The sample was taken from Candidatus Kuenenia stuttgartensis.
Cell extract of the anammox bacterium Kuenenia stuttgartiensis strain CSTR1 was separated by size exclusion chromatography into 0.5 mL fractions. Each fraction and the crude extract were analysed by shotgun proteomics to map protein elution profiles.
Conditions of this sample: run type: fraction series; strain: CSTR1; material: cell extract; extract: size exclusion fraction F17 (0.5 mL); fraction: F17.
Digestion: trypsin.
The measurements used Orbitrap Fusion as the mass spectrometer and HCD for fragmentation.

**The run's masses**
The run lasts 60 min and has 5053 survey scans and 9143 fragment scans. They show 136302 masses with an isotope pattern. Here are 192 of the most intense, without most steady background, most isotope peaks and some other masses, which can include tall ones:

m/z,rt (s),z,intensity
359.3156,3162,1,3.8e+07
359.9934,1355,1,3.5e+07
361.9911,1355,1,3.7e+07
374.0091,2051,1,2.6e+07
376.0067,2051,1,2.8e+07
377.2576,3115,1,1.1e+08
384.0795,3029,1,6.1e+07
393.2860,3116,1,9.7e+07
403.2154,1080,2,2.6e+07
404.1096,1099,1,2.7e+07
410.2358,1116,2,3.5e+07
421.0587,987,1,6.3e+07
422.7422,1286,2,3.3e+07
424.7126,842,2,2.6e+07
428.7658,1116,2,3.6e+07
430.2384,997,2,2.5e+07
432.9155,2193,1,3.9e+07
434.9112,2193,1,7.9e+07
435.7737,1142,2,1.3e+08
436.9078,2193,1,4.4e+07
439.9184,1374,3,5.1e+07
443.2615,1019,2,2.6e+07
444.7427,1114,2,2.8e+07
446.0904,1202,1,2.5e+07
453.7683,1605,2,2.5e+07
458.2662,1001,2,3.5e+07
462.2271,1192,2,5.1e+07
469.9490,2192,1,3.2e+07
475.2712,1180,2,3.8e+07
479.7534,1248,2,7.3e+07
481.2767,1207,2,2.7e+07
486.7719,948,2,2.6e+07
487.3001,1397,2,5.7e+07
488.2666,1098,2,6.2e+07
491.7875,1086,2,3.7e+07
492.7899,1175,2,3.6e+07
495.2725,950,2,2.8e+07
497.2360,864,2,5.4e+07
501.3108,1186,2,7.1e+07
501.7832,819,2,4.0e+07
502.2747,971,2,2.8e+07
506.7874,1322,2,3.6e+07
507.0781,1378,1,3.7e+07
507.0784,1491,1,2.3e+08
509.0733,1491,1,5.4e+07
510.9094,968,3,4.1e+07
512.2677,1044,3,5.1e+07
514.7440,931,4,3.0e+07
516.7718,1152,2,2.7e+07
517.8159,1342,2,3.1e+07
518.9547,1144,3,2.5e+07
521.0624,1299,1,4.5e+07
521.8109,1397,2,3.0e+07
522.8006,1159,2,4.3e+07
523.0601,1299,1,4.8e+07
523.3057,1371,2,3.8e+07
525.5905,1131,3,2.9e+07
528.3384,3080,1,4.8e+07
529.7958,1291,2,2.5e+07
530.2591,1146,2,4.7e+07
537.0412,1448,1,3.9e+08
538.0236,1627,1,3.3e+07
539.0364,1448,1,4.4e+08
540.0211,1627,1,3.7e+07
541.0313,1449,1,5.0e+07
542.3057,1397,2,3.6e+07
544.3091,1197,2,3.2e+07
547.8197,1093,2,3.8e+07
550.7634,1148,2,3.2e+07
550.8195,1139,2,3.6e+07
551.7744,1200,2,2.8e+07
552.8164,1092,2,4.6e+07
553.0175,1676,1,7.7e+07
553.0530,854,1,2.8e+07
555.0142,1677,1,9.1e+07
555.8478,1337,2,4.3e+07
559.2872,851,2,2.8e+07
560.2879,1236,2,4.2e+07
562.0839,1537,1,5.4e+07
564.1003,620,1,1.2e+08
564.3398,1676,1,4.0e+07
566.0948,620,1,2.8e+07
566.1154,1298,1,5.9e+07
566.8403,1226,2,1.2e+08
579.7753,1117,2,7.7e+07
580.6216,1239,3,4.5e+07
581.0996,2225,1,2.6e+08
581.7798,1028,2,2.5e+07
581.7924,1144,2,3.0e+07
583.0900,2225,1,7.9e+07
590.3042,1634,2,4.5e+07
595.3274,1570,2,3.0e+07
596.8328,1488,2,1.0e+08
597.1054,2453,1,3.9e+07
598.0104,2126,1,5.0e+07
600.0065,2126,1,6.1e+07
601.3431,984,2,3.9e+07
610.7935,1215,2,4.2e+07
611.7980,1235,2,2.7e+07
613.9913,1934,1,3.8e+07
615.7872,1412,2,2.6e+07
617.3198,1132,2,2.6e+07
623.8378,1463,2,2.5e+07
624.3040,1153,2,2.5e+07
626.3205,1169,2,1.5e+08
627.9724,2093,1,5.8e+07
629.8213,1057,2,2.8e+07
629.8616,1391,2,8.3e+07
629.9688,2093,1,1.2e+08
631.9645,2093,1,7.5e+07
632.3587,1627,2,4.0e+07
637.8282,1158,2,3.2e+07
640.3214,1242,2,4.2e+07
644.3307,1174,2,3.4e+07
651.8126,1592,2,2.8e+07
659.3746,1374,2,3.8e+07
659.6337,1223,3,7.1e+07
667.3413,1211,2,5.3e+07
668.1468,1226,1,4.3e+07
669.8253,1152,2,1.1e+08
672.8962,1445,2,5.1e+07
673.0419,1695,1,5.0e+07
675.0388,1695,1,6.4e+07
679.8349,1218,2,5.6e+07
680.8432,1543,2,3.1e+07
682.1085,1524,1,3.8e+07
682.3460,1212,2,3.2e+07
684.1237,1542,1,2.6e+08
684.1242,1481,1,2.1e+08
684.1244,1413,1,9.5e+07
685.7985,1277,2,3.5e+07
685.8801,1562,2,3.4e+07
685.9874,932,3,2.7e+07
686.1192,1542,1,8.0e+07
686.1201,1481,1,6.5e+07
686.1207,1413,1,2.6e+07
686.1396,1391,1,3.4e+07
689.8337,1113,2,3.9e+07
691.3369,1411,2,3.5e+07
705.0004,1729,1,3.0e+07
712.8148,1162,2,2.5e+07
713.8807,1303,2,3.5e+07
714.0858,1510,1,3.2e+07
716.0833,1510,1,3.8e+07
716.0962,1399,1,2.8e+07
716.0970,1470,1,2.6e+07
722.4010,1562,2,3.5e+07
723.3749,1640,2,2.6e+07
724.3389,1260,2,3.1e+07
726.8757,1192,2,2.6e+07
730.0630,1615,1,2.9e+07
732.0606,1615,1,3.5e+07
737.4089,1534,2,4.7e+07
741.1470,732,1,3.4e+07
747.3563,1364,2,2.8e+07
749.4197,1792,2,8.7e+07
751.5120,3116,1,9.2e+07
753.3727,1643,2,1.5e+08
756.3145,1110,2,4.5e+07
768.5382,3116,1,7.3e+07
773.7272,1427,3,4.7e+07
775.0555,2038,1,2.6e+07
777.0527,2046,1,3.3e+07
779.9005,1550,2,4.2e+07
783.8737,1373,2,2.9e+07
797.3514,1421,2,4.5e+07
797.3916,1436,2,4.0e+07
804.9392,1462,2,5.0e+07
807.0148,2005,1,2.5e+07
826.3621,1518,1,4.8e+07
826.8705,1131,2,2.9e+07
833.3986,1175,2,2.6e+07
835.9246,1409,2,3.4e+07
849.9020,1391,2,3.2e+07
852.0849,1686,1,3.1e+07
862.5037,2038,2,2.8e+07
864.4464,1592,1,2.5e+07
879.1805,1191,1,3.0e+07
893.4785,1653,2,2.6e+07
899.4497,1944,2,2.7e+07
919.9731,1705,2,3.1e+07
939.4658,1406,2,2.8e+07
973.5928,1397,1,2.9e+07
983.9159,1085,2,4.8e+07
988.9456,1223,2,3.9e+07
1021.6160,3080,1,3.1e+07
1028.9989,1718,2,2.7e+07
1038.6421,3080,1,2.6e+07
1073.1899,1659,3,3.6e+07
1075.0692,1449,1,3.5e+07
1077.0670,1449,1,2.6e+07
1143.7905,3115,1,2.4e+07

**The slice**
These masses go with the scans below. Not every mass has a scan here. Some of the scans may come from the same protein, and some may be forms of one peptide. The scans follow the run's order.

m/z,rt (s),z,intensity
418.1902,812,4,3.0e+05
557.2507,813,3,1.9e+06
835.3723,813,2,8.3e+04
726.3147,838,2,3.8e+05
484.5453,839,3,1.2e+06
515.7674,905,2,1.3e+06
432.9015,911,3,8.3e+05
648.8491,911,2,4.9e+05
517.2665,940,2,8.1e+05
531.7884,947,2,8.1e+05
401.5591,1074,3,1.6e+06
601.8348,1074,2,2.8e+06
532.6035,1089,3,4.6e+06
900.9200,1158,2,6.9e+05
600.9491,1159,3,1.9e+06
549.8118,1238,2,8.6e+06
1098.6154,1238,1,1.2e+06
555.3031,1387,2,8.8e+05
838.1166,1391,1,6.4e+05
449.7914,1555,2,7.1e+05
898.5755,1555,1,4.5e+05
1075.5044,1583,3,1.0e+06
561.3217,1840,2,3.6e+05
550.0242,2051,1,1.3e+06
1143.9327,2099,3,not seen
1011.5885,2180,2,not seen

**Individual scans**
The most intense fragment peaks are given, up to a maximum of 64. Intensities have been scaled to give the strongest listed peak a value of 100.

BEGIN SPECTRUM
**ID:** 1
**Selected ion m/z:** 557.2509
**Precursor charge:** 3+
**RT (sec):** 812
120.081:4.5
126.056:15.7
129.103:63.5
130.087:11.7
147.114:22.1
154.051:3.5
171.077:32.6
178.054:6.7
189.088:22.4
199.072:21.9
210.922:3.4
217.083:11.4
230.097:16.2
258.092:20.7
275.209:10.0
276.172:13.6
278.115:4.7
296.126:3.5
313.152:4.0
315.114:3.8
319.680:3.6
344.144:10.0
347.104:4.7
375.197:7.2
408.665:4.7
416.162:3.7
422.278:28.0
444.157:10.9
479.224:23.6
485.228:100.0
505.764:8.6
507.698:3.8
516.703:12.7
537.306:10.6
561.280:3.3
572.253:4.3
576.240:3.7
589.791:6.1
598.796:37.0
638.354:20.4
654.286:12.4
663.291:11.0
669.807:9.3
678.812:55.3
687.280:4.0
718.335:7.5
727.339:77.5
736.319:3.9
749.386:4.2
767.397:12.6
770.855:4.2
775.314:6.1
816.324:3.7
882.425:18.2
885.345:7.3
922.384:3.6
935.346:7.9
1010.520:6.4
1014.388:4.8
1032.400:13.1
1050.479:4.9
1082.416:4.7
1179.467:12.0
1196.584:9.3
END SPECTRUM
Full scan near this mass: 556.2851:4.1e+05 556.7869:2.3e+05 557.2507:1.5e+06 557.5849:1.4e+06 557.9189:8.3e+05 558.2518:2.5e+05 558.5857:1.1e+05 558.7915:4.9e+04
Explained peaks: 147.114 y(1), 275.209 y(2), 422.278 y(3), 537.306 y(4), 638.354 y(5), 319.680 y(5)^2, 767.397 y(6), 882.425 y(7), 1010.520 y(8), 505.764 y(8)^2, 1196.584 y(10), 598.796 y(10)^2, 678.812 y(11)^2, 727.339 y(12)^2, 485.228 y(12)^3, 770.855 y(13)^2, 217.083 b(2), 1032.400 b(9), 516.703 b(9)^2, 129.103 y(1)-H2O, 130.087 y(1)-NH3, 749.386 y(6)-H2O, 375.197 y(6)-H2O^2, 561.280 y(9)-H2O^2, 589.791 y(10)-H2O^2, 669.807 y(11)-H2O^2, 718.335 y(12)-H2O^2, 199.072 b(2)-H2O, 296.126 b(3)-H2O, 885.345 b(8)-H2O, 1014.388 b(9)-H2O, 507.698 b(9)-H2O^2, 189.088 a(2), 230.097 int(PC[+57.0215]-CO), 258.092 int(PC[+57.0215]), 276.172 int(FK), 315.114 int(PC[+57.0215]G), 347.104 int(C[+57.0215]GE), 444.157 int(PC[+57.0215]GE), 572.253 int(PC[+57.0215]GEK), 687.280 int(PC[+57.0215]GEKD), 120.081 immonium F
Suggested sequence: ESPC[+57.0215]GEKDETDFKK (0.99)

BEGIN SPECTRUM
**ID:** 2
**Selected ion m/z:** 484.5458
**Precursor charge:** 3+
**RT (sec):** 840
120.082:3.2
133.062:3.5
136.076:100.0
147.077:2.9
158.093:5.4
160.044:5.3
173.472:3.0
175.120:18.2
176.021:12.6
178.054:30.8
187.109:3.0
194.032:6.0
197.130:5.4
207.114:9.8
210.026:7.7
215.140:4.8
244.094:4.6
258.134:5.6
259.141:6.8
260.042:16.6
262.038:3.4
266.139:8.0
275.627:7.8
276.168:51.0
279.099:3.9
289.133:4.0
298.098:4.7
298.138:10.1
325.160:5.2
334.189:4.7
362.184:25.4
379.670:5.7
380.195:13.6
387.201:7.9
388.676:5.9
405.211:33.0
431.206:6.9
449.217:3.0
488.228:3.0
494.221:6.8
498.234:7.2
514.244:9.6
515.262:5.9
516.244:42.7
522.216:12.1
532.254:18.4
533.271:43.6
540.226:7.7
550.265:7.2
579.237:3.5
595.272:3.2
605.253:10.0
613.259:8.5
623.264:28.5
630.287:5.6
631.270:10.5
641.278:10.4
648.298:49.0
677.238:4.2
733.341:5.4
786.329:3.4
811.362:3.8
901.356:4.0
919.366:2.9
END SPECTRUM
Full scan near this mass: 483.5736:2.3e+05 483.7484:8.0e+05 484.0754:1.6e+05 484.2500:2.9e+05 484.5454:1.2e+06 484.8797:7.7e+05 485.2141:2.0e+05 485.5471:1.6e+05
Explained peaks: 175.120 y(1), 276.168 y(2), 405.211 y(3), 533.271 y(4), 648.298 y(5), 811.362 y(6), 605.253 y(9)^2, 380.195 b(3), 540.226 b(4), 641.278 b(5), 919.366 b(7), 158.093 y(1)-NH3, 259.141 y(2)-NH3, 387.201 y(3)-H2O, 515.262 y(4)-H2O, 516.244 y(4)-NH3, 258.134 y(4)-H2O^2, 630.287 y(5)-H2O, 631.270 y(5)-NH3, 362.184 b(3)-H2O, 522.216 b(4)-H2O, 623.264 b(5)-H2O, 786.329 b(6)-H2O, 901.356 b(7)-H2O, 215.140 a(2), 244.094 int(DQ), 279.099 int(YD), 298.098 int(HC[+57.0215]), 136.076 immonium Y
Suggested sequence: ELHC[+57.0215]TYDQETR (0.99)

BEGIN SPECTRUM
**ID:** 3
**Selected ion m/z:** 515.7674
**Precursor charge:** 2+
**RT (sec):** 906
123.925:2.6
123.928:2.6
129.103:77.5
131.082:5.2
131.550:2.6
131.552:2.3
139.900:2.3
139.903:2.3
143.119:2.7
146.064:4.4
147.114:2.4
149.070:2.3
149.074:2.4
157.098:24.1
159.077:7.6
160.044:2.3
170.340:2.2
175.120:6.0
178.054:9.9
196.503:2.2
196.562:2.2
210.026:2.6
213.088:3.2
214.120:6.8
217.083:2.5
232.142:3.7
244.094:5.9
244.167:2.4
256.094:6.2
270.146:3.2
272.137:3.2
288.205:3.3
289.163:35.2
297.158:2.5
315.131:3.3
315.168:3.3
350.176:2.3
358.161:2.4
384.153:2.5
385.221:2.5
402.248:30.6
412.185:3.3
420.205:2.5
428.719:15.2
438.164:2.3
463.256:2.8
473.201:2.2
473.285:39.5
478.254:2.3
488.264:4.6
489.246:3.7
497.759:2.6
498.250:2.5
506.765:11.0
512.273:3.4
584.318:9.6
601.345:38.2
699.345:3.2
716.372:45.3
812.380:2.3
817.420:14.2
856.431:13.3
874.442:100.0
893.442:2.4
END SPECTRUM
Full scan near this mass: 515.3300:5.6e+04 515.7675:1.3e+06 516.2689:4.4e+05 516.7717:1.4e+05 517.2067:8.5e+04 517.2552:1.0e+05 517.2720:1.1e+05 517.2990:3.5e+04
Explained peaks: 175.120 y(1), 232.142 y(2), 289.163 y(3), 402.248 y(4), 473.285 y(5), 601.345 y(6), 716.372 y(7), 817.420 y(8), 874.442 y(9), 157.098 b(2), 214.120 b(3), 315.168 b(4), 272.137 y(3)-NH3, 385.221 y(4)-NH3, 584.318 y(6)-NH3, 699.345 y(7)-NH3, 350.176 y(7)-NH3^2, 428.719 y(9)-H2O^2, 478.254 y(10)-H2O^2, 297.158 b(4)-H2O, 412.185 b(5)-H2O, 129.103 a(2), 506.765 parent-H2O^2, 131.082 int(GT-CO), 159.077 int(GT), 217.083 int(TD), 244.094 int(DQ), 315.131 int(DQA)
Suggested sequence: GVGTDQALGGR (0.99)

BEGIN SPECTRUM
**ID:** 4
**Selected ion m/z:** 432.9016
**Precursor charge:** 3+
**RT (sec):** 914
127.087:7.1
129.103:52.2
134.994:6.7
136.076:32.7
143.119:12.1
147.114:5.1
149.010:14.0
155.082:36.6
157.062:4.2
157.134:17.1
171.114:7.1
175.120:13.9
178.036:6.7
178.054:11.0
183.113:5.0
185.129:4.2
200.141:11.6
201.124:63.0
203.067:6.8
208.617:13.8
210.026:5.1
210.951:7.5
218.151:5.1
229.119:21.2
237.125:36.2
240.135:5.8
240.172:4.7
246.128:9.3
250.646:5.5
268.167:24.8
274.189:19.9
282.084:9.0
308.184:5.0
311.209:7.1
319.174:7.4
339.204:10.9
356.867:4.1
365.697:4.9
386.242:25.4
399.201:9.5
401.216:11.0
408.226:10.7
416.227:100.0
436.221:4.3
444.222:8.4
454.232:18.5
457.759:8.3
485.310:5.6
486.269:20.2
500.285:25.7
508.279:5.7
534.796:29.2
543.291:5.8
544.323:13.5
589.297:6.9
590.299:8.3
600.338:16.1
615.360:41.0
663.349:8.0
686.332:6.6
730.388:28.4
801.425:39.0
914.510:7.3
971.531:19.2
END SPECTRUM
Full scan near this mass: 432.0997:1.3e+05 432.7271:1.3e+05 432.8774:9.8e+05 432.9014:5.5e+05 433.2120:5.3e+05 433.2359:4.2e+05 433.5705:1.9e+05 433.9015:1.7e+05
Explained peaks: 175.120 y(1), 319.174 y(3), 416.227 y(4), 208.617 y(4)^2, 544.323 y(5), 615.360 y(6), 308.184 y(6)^2, 730.388 y(7), 365.697 y(7)^2, 801.425 y(8), 401.216 y(8)^2, 914.510 y(9), 457.759 y(9)^2, 971.531 y(10), 486.269 y(10)^2, 534.796 y(11)^2, 356.867 y(11)^3, 229.119 b(2), 399.201 y(4)-NH3, 201.124 a(2), 127.087 int(PG-CO), 143.119 int(GL-CO), 155.082 int(PG), 157.134 int(LA-CO), 171.114 int(GL), 185.129 int(LA), 200.141 int(AK), 268.167 int(PGL), 339.204 int(PGLA), 454.232 int(PGLAD)
Suggested sequence: VEPGLADAKPGSR (0.99)

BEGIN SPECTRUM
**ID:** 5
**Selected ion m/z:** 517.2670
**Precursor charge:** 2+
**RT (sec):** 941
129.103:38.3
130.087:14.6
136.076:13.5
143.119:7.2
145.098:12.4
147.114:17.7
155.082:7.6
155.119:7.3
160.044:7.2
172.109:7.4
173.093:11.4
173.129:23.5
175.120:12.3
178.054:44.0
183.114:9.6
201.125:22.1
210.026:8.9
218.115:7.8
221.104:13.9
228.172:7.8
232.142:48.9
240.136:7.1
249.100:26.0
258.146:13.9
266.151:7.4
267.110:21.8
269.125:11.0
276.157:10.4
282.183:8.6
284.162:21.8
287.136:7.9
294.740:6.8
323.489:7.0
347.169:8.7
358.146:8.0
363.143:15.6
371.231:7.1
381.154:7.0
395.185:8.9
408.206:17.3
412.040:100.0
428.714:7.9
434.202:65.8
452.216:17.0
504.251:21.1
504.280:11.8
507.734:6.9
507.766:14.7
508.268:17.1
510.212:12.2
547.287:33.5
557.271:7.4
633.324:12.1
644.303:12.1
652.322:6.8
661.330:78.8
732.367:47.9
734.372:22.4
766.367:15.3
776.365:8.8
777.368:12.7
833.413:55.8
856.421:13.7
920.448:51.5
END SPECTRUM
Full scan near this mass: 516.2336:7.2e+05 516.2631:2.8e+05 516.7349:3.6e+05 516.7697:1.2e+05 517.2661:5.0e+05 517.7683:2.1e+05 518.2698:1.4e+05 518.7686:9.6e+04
Explained peaks: 175.120 y(1), 232.142 y(2), 347.169 y(3), 434.202 y(4), 547.287 y(5), 661.330 y(6), 732.367 y(7), 833.413 y(8), 920.448 y(9), 201.125 b(2), 644.303 y(6)-NH3, 408.206 y(8)-H2O^2, 452.216 y(9)-NH3^2, 183.114 b(2)-H2O, 284.162 b(3)-H2O, 173.129 a(2), 508.268 parent-H2O^2, 145.098 int(TA-CO), 155.082 int(TA-H2O), 173.093 int(TA), 269.125 int(TAN-H2O), 287.136 int(TAN)
Suggested sequence: LSTANISDGR (0.99)

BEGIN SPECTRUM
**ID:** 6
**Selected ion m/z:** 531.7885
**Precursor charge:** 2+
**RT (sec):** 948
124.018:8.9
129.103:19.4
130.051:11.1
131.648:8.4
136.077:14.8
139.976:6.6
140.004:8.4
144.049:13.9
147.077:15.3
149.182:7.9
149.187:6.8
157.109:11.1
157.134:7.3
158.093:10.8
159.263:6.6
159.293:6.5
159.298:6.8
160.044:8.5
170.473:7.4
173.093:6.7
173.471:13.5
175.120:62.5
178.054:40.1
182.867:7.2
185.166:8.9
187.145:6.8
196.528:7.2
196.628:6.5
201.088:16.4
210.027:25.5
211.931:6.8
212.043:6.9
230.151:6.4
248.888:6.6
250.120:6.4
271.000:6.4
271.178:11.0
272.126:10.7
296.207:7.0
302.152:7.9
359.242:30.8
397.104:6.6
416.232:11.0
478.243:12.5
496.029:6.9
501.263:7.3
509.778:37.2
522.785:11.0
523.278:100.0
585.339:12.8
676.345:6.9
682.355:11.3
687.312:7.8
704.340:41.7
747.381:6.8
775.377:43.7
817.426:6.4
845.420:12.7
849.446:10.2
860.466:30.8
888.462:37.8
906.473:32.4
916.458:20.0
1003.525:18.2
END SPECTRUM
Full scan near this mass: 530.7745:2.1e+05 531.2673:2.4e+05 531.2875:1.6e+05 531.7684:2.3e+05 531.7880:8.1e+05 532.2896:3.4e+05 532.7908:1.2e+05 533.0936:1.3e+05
Explained peaks: 175.120 y(1), 359.242 y(3), 585.339 y(5), 849.446 y(7), 906.473 y(8), 478.243 b(4), 704.340 b(6), 775.377 b(7), 888.462 b(8), 157.109 y(1)-H2O, 158.093 y(1)-NH3, 271.178 y(2)-NH3, 687.312 b(6)-NH3, 676.345 a(6), 747.381 a(7), 860.466 a(8), 522.785 parent-H2O^2, 523.278 parent-NH3^2, 173.093 int(EA-CO), 201.088 int(EA), 136.077 immonium Y
Suggested sequence: RGYTPEAIR (0.99)

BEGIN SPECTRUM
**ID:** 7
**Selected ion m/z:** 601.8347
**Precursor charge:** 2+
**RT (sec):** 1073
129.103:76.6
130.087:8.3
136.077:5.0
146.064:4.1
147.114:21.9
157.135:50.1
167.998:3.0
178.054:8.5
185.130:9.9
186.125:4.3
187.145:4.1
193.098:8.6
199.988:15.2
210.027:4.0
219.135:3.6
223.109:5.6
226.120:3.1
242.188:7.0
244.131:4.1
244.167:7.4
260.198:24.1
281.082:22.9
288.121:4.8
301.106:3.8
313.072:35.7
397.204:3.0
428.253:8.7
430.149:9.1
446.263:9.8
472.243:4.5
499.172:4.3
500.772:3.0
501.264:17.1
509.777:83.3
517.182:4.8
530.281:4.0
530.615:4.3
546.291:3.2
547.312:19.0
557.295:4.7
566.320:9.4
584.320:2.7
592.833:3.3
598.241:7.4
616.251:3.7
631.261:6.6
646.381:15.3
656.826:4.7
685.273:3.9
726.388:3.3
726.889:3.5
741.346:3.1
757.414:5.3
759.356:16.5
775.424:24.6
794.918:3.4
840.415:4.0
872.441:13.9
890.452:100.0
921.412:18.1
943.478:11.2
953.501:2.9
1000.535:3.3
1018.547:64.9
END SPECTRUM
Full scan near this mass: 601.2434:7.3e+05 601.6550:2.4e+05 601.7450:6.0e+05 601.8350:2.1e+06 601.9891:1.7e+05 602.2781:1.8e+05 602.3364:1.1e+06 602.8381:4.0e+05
Explained peaks: 147.114 y(1), 260.198 y(2), 446.263 y(4), 547.312 y(5), 646.381 y(6), 775.424 y(7), 890.452 y(8), 1018.547 y(9), 509.777 y(9)^2, 566.320 y(10)^2, 185.130 b(2), 428.253 b(4), 557.295 b(5), 757.414 b(7), 943.478 b(9), 472.243 b(9)^2, 129.103 y(1)-H2O, 130.087 y(1)-NH3, 242.188 y(2)-H2O, 530.281 y(5)-NH3, 872.441 y(8)-H2O, 1000.535 y(9)-H2O, 500.772 y(9)-H2O^2, 501.264 y(9)-NH3^2, 157.135 a(2), 592.833 parent-H2O^2, 244.131 int(KD), 288.121 int(TGE)
Suggested sequence: AIKDEVTGEIK (0.99)

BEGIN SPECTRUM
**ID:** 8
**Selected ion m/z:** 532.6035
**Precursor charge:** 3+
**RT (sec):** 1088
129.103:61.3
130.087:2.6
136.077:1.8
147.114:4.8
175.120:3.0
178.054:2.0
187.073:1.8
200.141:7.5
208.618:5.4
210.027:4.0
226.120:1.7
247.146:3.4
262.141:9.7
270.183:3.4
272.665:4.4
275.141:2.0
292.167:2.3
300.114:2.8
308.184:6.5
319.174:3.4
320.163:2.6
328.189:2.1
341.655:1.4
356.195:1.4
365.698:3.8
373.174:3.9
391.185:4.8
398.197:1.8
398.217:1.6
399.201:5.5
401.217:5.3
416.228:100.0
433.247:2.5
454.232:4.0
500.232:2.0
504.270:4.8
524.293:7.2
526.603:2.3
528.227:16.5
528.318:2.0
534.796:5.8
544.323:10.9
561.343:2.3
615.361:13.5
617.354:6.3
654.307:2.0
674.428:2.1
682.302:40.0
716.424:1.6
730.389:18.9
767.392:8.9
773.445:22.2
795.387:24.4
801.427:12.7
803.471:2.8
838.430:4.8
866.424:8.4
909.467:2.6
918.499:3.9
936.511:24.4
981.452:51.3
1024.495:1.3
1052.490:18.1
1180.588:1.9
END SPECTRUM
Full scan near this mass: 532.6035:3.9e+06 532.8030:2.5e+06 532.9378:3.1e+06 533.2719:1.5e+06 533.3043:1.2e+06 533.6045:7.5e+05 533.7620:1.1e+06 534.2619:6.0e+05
Relative to scan 4, the neutral mass is about 299.11 Da heavier. Recurring here: scan 4's y(5), y(6), y(6)^2, y(7), y(7)^2, y(8), y(8)^2 and y(11)^2. Shifted by that mass: that scan's b(2) to 528.227 (b(4) here).
Explained peaks: 175.120 y(1), 319.174 y(3), 416.228 y(4), 208.618 y(4)^2, 544.323 y(5), 272.665 y(5)^2, 615.361 y(6), 308.184 y(6)^2, 730.389 y(7), 365.698 y(7)^2, 801.427 y(8), 401.217 y(8)^2, 534.796 y(11)^2, 300.114 b(2), 528.227 b(4), 682.302 b(6), 341.655 b(6)^2, 795.387 b(7), 398.197 b(7)^2, 866.424 b(8), 981.452 b(9), 1052.490 b(10), 1180.588 b(11), 398.217 y(4)-H2O, 399.201 y(4)-NH3, 500.232 a(4), 654.307 a(6), 767.392 a(7), 838.430 a(8), 1024.495 a(10), 526.603 parent-H2O^3, 187.073 int(AD), 200.141 int(AK), 454.232 int(PGLAD)
Suggested sequence: C[+39.9949]RVEPGLADAKPGSR (0.75) or something unlisted (0.25)

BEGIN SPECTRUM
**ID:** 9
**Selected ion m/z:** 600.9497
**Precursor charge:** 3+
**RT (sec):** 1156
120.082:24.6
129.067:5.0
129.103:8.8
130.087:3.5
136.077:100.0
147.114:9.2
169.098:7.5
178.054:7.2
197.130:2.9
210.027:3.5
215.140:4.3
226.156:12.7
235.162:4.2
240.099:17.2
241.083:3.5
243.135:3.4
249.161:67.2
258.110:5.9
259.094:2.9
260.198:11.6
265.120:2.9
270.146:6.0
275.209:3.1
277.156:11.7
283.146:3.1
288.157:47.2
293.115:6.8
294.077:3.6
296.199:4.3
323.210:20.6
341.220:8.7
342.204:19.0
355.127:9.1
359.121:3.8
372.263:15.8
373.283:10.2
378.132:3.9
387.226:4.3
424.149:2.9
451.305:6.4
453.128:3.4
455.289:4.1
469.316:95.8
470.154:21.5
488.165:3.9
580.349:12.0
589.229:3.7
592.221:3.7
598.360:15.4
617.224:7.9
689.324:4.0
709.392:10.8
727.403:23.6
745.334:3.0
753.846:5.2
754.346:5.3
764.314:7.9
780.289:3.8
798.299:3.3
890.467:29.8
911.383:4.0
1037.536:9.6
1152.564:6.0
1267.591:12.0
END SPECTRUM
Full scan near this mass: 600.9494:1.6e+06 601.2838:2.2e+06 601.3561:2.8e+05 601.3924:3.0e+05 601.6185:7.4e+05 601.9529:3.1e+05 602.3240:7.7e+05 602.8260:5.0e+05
Explained peaks: 147.114 y(1), 275.209 y(2), 372.263 y(3), 469.316 y(4), 235.162 y(4)^2, 598.360 y(5), 727.403 y(6), 890.467 y(7), 1037.536 y(8), 1152.564 y(9), 1267.591 y(10), 277.156 b(2), 764.314 b(6), 911.383 b(7), 129.103 y(1)-H2O, 130.087 y(1)-NH3, 451.305 y(4)-H2O, 580.349 y(5)-H2O, 709.392 y(6)-H2O, 689.324 y(11)-H2O^2, 753.846 y(12)-H2O^2, 249.161 a(2), 215.140 int(IE-CO), 226.156 int(PK), 240.099 int(EQ-H2O), 241.083 int(EE-H2O), 243.135 int(IE), 258.110 int(EQ), 259.094 int(EE), 265.120 int(YE-CO), 293.115 int(YE), 323.210 int(PPK), 359.121 int(QDD), 378.132 int(DDF), 488.165 int(EQDD), 120.082 immonium F, 136.077 immonium Y, 754.346 y(12)-H2O^2 13C
Suggested sequence: YIEQDDFYEEPPKK (0.99)

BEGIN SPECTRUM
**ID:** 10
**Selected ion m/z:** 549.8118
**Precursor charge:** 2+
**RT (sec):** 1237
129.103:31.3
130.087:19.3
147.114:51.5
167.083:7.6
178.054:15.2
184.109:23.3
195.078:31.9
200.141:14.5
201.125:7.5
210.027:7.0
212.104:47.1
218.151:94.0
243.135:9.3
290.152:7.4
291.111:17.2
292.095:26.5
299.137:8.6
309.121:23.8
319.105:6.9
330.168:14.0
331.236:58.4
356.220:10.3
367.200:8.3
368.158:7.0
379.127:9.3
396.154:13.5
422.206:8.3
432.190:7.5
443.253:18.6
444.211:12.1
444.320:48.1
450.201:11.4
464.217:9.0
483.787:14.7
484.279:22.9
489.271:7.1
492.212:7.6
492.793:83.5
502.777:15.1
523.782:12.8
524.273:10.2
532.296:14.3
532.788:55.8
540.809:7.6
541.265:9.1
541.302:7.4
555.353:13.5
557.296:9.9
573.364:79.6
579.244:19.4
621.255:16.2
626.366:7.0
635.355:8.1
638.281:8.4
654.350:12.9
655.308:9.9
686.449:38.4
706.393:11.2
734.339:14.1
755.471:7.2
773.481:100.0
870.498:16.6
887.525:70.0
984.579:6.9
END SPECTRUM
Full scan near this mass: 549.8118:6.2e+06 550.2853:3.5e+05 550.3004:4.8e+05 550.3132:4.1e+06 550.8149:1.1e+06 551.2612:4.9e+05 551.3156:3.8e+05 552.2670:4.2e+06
Explained peaks: 147.114 y(1), 218.151 y(2), 331.236 y(3), 444.320 y(4), 573.364 y(5), 686.449 y(6), 773.481 y(7), 887.525 y(8), 984.579 y(9), 492.793 y(9)^2, 212.104 b(2), 655.308 b(6), 129.103 y(1)-H2O, 130.087 y(1)-NH3, 200.141 y(2)-H2O, 201.125 y(2)-NH3, 555.353 y(5)-H2O, 755.471 y(7)-H2O, 870.498 y(8)-NH3, 483.787 y(9)-H2O^2, 484.279 y(9)-NH3^2, 195.078 b(2)-NH3, 309.121 b(3)-NH3, 396.154 b(4)-NH3, 638.281 b(6)-NH3, 184.109 a(2), 540.809 parent-H2O^2, 541.302 parent-NH3^2, 243.135 int(LE), 299.137 int(PNS), 330.168 int(SLE), 356.220 int(LEI), 443.253 int(SLEI), 444.211 int(NSLE), 541.265 int(PNSLE), 654.350 int(PNSLEI)
Suggested sequence: NPNSLEIIAK (0.99)

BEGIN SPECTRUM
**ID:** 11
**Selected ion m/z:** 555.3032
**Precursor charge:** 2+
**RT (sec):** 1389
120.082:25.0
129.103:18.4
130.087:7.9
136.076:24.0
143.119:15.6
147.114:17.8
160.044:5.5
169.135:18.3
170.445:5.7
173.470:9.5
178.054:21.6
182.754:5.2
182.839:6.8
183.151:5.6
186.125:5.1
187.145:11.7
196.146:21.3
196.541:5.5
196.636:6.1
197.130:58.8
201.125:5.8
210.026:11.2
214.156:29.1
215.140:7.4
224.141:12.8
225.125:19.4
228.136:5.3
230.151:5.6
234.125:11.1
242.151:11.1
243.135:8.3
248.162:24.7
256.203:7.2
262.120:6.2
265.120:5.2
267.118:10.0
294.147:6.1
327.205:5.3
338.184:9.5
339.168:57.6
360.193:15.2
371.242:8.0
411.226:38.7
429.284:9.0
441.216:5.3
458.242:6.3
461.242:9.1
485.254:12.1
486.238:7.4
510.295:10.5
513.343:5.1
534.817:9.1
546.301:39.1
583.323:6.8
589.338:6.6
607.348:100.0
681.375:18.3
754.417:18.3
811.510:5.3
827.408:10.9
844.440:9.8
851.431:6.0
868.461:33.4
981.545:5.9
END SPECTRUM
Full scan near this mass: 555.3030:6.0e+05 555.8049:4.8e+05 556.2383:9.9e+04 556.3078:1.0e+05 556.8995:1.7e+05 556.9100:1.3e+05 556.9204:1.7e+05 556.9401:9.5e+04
Explained peaks: 147.114 y(1), 248.162 y(2), 411.226 y(3), 510.295 y(4), 607.348 y(5), 754.417 y(6), 868.461 y(7), 981.545 y(8), 242.151 b(2), 129.103 y(1)-H2O, 130.087 y(1)-NH3, 230.151 y(2)-H2O, 589.338 y(5)-H2O, 851.431 y(7)-NH3, 224.141 b(2)-H2O, 225.125 b(2)-NH3, 338.184 b(3)-H2O, 339.168 b(3)-NH3, 485.254 b(4)-H2O, 486.238 b(4)-NH3, 681.375 b(6)-H2O, 844.440 b(7)-H2O, 214.156 a(2), 546.301 parent-H2O^2, 169.135 int(PV-CO), 197.130 int(PV), 228.136 int(LN), 234.125 int(NF-CO), 262.120 int(NF), 265.120 int(YT), 360.193 int(PVY), 458.242 int(NFPV), 461.242 int(PVYT), 120.082 immonium F, 136.076 immonium Y
Suggested sequence: QLNFPVYTK (0.99)

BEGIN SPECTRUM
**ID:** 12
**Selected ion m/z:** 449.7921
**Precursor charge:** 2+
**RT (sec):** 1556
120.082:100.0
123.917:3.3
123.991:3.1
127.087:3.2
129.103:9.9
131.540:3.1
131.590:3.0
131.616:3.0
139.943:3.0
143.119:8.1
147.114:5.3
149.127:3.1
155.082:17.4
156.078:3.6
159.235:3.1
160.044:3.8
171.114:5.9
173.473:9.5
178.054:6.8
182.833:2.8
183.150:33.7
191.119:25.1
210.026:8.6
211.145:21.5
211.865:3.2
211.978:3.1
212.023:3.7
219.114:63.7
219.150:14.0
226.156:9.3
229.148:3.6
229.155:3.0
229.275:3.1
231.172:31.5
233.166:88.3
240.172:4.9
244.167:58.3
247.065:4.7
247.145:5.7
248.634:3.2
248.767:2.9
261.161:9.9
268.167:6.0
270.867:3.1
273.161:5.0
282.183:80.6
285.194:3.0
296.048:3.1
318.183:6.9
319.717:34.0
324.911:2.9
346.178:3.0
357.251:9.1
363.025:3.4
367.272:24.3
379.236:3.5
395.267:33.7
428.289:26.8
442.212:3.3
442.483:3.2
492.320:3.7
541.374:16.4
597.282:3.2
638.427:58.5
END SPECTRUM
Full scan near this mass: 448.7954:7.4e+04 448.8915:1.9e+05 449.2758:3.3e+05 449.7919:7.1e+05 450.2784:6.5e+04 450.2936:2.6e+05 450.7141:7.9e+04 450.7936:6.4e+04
Explained peaks: 147.114 y(1), 244.167 y(2), 357.251 y(3), 428.289 y(4), 541.374 y(5), 638.427 y(6), 319.717 y(6)^2, 261.161 b(2), 129.103 y(1)-H2O, 226.156 y(2)-H2O, 233.166 a(2), 183.150 int(IP-CO), 211.145 int(IP), 282.183 int(PIA), 395.267 int(IPIA), 492.320 int(PIALP), 120.082 immonium F
Suggested sequence: FIPIALPK (0.99)

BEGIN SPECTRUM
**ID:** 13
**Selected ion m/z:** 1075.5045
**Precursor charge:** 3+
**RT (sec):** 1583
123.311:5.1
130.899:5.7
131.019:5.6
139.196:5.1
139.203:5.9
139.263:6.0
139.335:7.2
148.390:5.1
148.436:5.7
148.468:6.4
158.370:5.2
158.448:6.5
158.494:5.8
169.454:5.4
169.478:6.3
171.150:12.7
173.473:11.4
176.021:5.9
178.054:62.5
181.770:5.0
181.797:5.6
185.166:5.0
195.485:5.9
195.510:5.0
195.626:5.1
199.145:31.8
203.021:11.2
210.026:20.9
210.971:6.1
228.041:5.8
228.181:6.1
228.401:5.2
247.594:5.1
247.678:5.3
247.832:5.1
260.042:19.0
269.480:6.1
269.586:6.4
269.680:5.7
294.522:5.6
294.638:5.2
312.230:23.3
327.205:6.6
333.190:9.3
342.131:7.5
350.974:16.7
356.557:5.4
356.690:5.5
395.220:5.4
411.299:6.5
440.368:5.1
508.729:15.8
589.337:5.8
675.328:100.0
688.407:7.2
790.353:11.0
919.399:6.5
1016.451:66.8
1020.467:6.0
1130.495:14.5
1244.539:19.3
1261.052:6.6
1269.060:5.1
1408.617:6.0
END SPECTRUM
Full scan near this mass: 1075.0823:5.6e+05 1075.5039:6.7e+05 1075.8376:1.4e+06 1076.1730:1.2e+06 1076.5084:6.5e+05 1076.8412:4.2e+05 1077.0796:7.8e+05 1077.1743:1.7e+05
Explained peaks: 333.190 y(3), 675.328 y(6), 790.353 y(7), 919.399 y(8), 1016.451 y(9), 508.729 y(9)^2, 1130.495 y(10), 1244.539 y(11), 1269.060 y(22)^2, 199.145 b(2), 312.230 b(3), 411.299 b(4), 688.407 b(6), 171.150 a(2), 327.205 int(IVN), 342.131 int(PED)
Suggested sequence: VVIVNYPEGHVEELEC[+57.0215]INNPEDPNMGTR (0.90)

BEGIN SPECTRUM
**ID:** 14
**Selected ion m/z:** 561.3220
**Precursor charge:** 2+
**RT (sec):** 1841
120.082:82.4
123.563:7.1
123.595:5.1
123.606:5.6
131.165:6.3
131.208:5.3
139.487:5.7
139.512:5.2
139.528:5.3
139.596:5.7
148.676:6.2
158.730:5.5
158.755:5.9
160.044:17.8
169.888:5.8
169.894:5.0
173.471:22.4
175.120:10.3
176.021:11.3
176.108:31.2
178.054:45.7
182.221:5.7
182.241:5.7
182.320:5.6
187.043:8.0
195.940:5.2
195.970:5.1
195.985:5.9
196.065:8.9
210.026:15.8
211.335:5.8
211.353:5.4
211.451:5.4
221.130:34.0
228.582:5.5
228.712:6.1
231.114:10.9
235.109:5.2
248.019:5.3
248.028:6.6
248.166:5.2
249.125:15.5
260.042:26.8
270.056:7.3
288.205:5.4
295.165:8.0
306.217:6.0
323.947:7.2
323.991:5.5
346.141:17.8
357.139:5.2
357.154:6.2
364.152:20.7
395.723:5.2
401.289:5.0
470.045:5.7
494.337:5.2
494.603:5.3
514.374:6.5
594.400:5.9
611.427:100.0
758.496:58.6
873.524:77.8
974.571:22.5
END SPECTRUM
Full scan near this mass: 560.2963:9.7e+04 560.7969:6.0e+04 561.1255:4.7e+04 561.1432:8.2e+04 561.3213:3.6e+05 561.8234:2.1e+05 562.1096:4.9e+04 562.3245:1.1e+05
Explained peaks: 175.120 y(1), 288.205 y(2), 401.289 y(3), 514.374 y(4), 611.427 y(5), 306.217 y(5)^2, 758.496 y(6), 873.524 y(7), 974.571 y(8), 249.125 b(2), 364.152 b(3), 594.400 y(5)-NH3, 231.114 b(2)-H2O, 346.141 b(3)-H2O, 221.130 a(2), 120.082 immonium F
Suggested sequence: FTDFPLLIR (0.99)

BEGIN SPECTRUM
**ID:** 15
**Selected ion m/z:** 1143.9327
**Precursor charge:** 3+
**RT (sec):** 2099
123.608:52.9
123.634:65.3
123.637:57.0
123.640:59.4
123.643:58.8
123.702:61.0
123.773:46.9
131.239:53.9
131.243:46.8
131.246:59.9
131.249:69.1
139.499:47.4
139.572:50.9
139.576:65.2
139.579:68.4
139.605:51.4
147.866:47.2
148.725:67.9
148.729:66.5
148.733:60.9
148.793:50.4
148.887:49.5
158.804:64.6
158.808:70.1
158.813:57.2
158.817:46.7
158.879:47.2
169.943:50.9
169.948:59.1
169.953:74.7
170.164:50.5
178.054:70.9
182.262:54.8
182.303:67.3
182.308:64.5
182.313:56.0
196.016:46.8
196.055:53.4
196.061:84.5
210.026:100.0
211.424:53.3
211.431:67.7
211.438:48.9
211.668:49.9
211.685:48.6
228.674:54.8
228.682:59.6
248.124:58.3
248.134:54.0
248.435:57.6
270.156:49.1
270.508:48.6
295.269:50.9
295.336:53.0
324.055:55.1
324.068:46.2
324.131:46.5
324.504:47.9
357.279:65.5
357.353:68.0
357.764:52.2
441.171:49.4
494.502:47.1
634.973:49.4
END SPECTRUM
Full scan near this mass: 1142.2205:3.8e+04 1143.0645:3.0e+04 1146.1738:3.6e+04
Explained peaks: no ion series assigned
Suggested sequence: none found

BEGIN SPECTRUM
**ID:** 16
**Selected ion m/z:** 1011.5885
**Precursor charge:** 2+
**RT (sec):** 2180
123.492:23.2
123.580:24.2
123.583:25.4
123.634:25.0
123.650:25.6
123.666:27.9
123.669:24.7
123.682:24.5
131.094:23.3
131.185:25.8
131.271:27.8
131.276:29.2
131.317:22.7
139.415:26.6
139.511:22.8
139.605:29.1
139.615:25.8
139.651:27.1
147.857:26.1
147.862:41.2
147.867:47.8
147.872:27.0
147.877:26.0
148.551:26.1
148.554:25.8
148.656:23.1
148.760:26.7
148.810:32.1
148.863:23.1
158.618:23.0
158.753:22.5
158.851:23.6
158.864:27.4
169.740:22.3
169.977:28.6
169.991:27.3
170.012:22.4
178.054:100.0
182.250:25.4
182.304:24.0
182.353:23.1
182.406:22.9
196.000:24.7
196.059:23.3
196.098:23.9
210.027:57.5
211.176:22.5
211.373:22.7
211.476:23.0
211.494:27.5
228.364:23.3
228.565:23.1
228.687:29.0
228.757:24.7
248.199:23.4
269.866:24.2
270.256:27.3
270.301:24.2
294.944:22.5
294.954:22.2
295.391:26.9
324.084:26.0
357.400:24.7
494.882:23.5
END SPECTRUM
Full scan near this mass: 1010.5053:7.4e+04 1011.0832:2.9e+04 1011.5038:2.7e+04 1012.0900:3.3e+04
Explained peaks: no ion series assigned
Suggested sequence: unassigned

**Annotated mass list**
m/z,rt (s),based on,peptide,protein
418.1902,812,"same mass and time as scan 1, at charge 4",ESPC[+57.0215]GEKDETDFKK,glnS
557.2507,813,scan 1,ESPC[+57.0215]GEKDETDFKK,glnS
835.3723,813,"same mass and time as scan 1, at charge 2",ESPC[+57.0215]GEKDETDFKK,glnS
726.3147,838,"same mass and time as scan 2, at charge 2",ELHC[+57.0215]TYDQETR,glnS
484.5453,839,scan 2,ELHC[+57.0215]TYDQETR,glnS
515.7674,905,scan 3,GVGTDQALGGR,narG
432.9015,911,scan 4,VEPGLADAKPGSR,glnS
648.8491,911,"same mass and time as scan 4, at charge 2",VEPGLADAKPGSR,glnS
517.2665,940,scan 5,LSTANISDGR,hpsA
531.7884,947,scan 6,RGYTPEAIR,glnS
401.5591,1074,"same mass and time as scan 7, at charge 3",AIKDEVTGEIK,glnS
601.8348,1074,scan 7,AIKDEVTGEIK,glnS
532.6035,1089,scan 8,C[+39.9949]RVEPGLADAKPGSR (uncertain),"glnS, if the peptide is right"
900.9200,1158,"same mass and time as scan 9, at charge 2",YIEQDDFYEEPPKK,glnS
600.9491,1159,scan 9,YIEQDDFYEEPPKK,glnS
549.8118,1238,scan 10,NPNSLEIIAK,glnS
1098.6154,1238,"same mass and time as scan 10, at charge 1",NPNSLEIIAK,glnS
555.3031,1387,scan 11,QLNFPVYTK,hpsA
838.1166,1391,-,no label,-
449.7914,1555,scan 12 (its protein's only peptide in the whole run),FIPIALPK,Rpe (rests on one peptide)
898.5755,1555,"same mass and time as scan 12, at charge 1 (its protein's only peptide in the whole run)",FIPIALPK,Rpe (rests on one peptide)
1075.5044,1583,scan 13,VVIVNYPEGHVEELEC[+57.0215]INNPEDPNMGTR,glnS
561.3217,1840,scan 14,FTDFPLLIR,narG
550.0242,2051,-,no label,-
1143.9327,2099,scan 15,no label,-
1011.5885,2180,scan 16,no label,-

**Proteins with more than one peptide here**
- Scans 1, 2, 4, 6, 7, 9, 10 and 13: 8 peptides of Glutamine--tRNA ligase (glnS, A0A6G7GWY6, Kuenenia stuttgartiensis). These scans cover residues 303-311, 355-382, 391-404, 427-448, 485-498, 501-510 and 513-525 of its 567 residues. Scan 8 may belong here too.
- Scans 3 and 14: 2 peptides of Nitrite:nitrate oxidoreductase subunit alpha (narG, A0A6G7GLI3, Kuenenia stuttgartiensis). These scans cover residues 255-265 and 380-388 of its 1148 residues.
- Scans 5 and 11: 2 peptides of 3-hexulose-6-phosphate synthase (hpsA, Q1Q1F1, Kuenenia stuttgartiensis). These scans cover residues 238-247 and 337-345 of its 432 residues.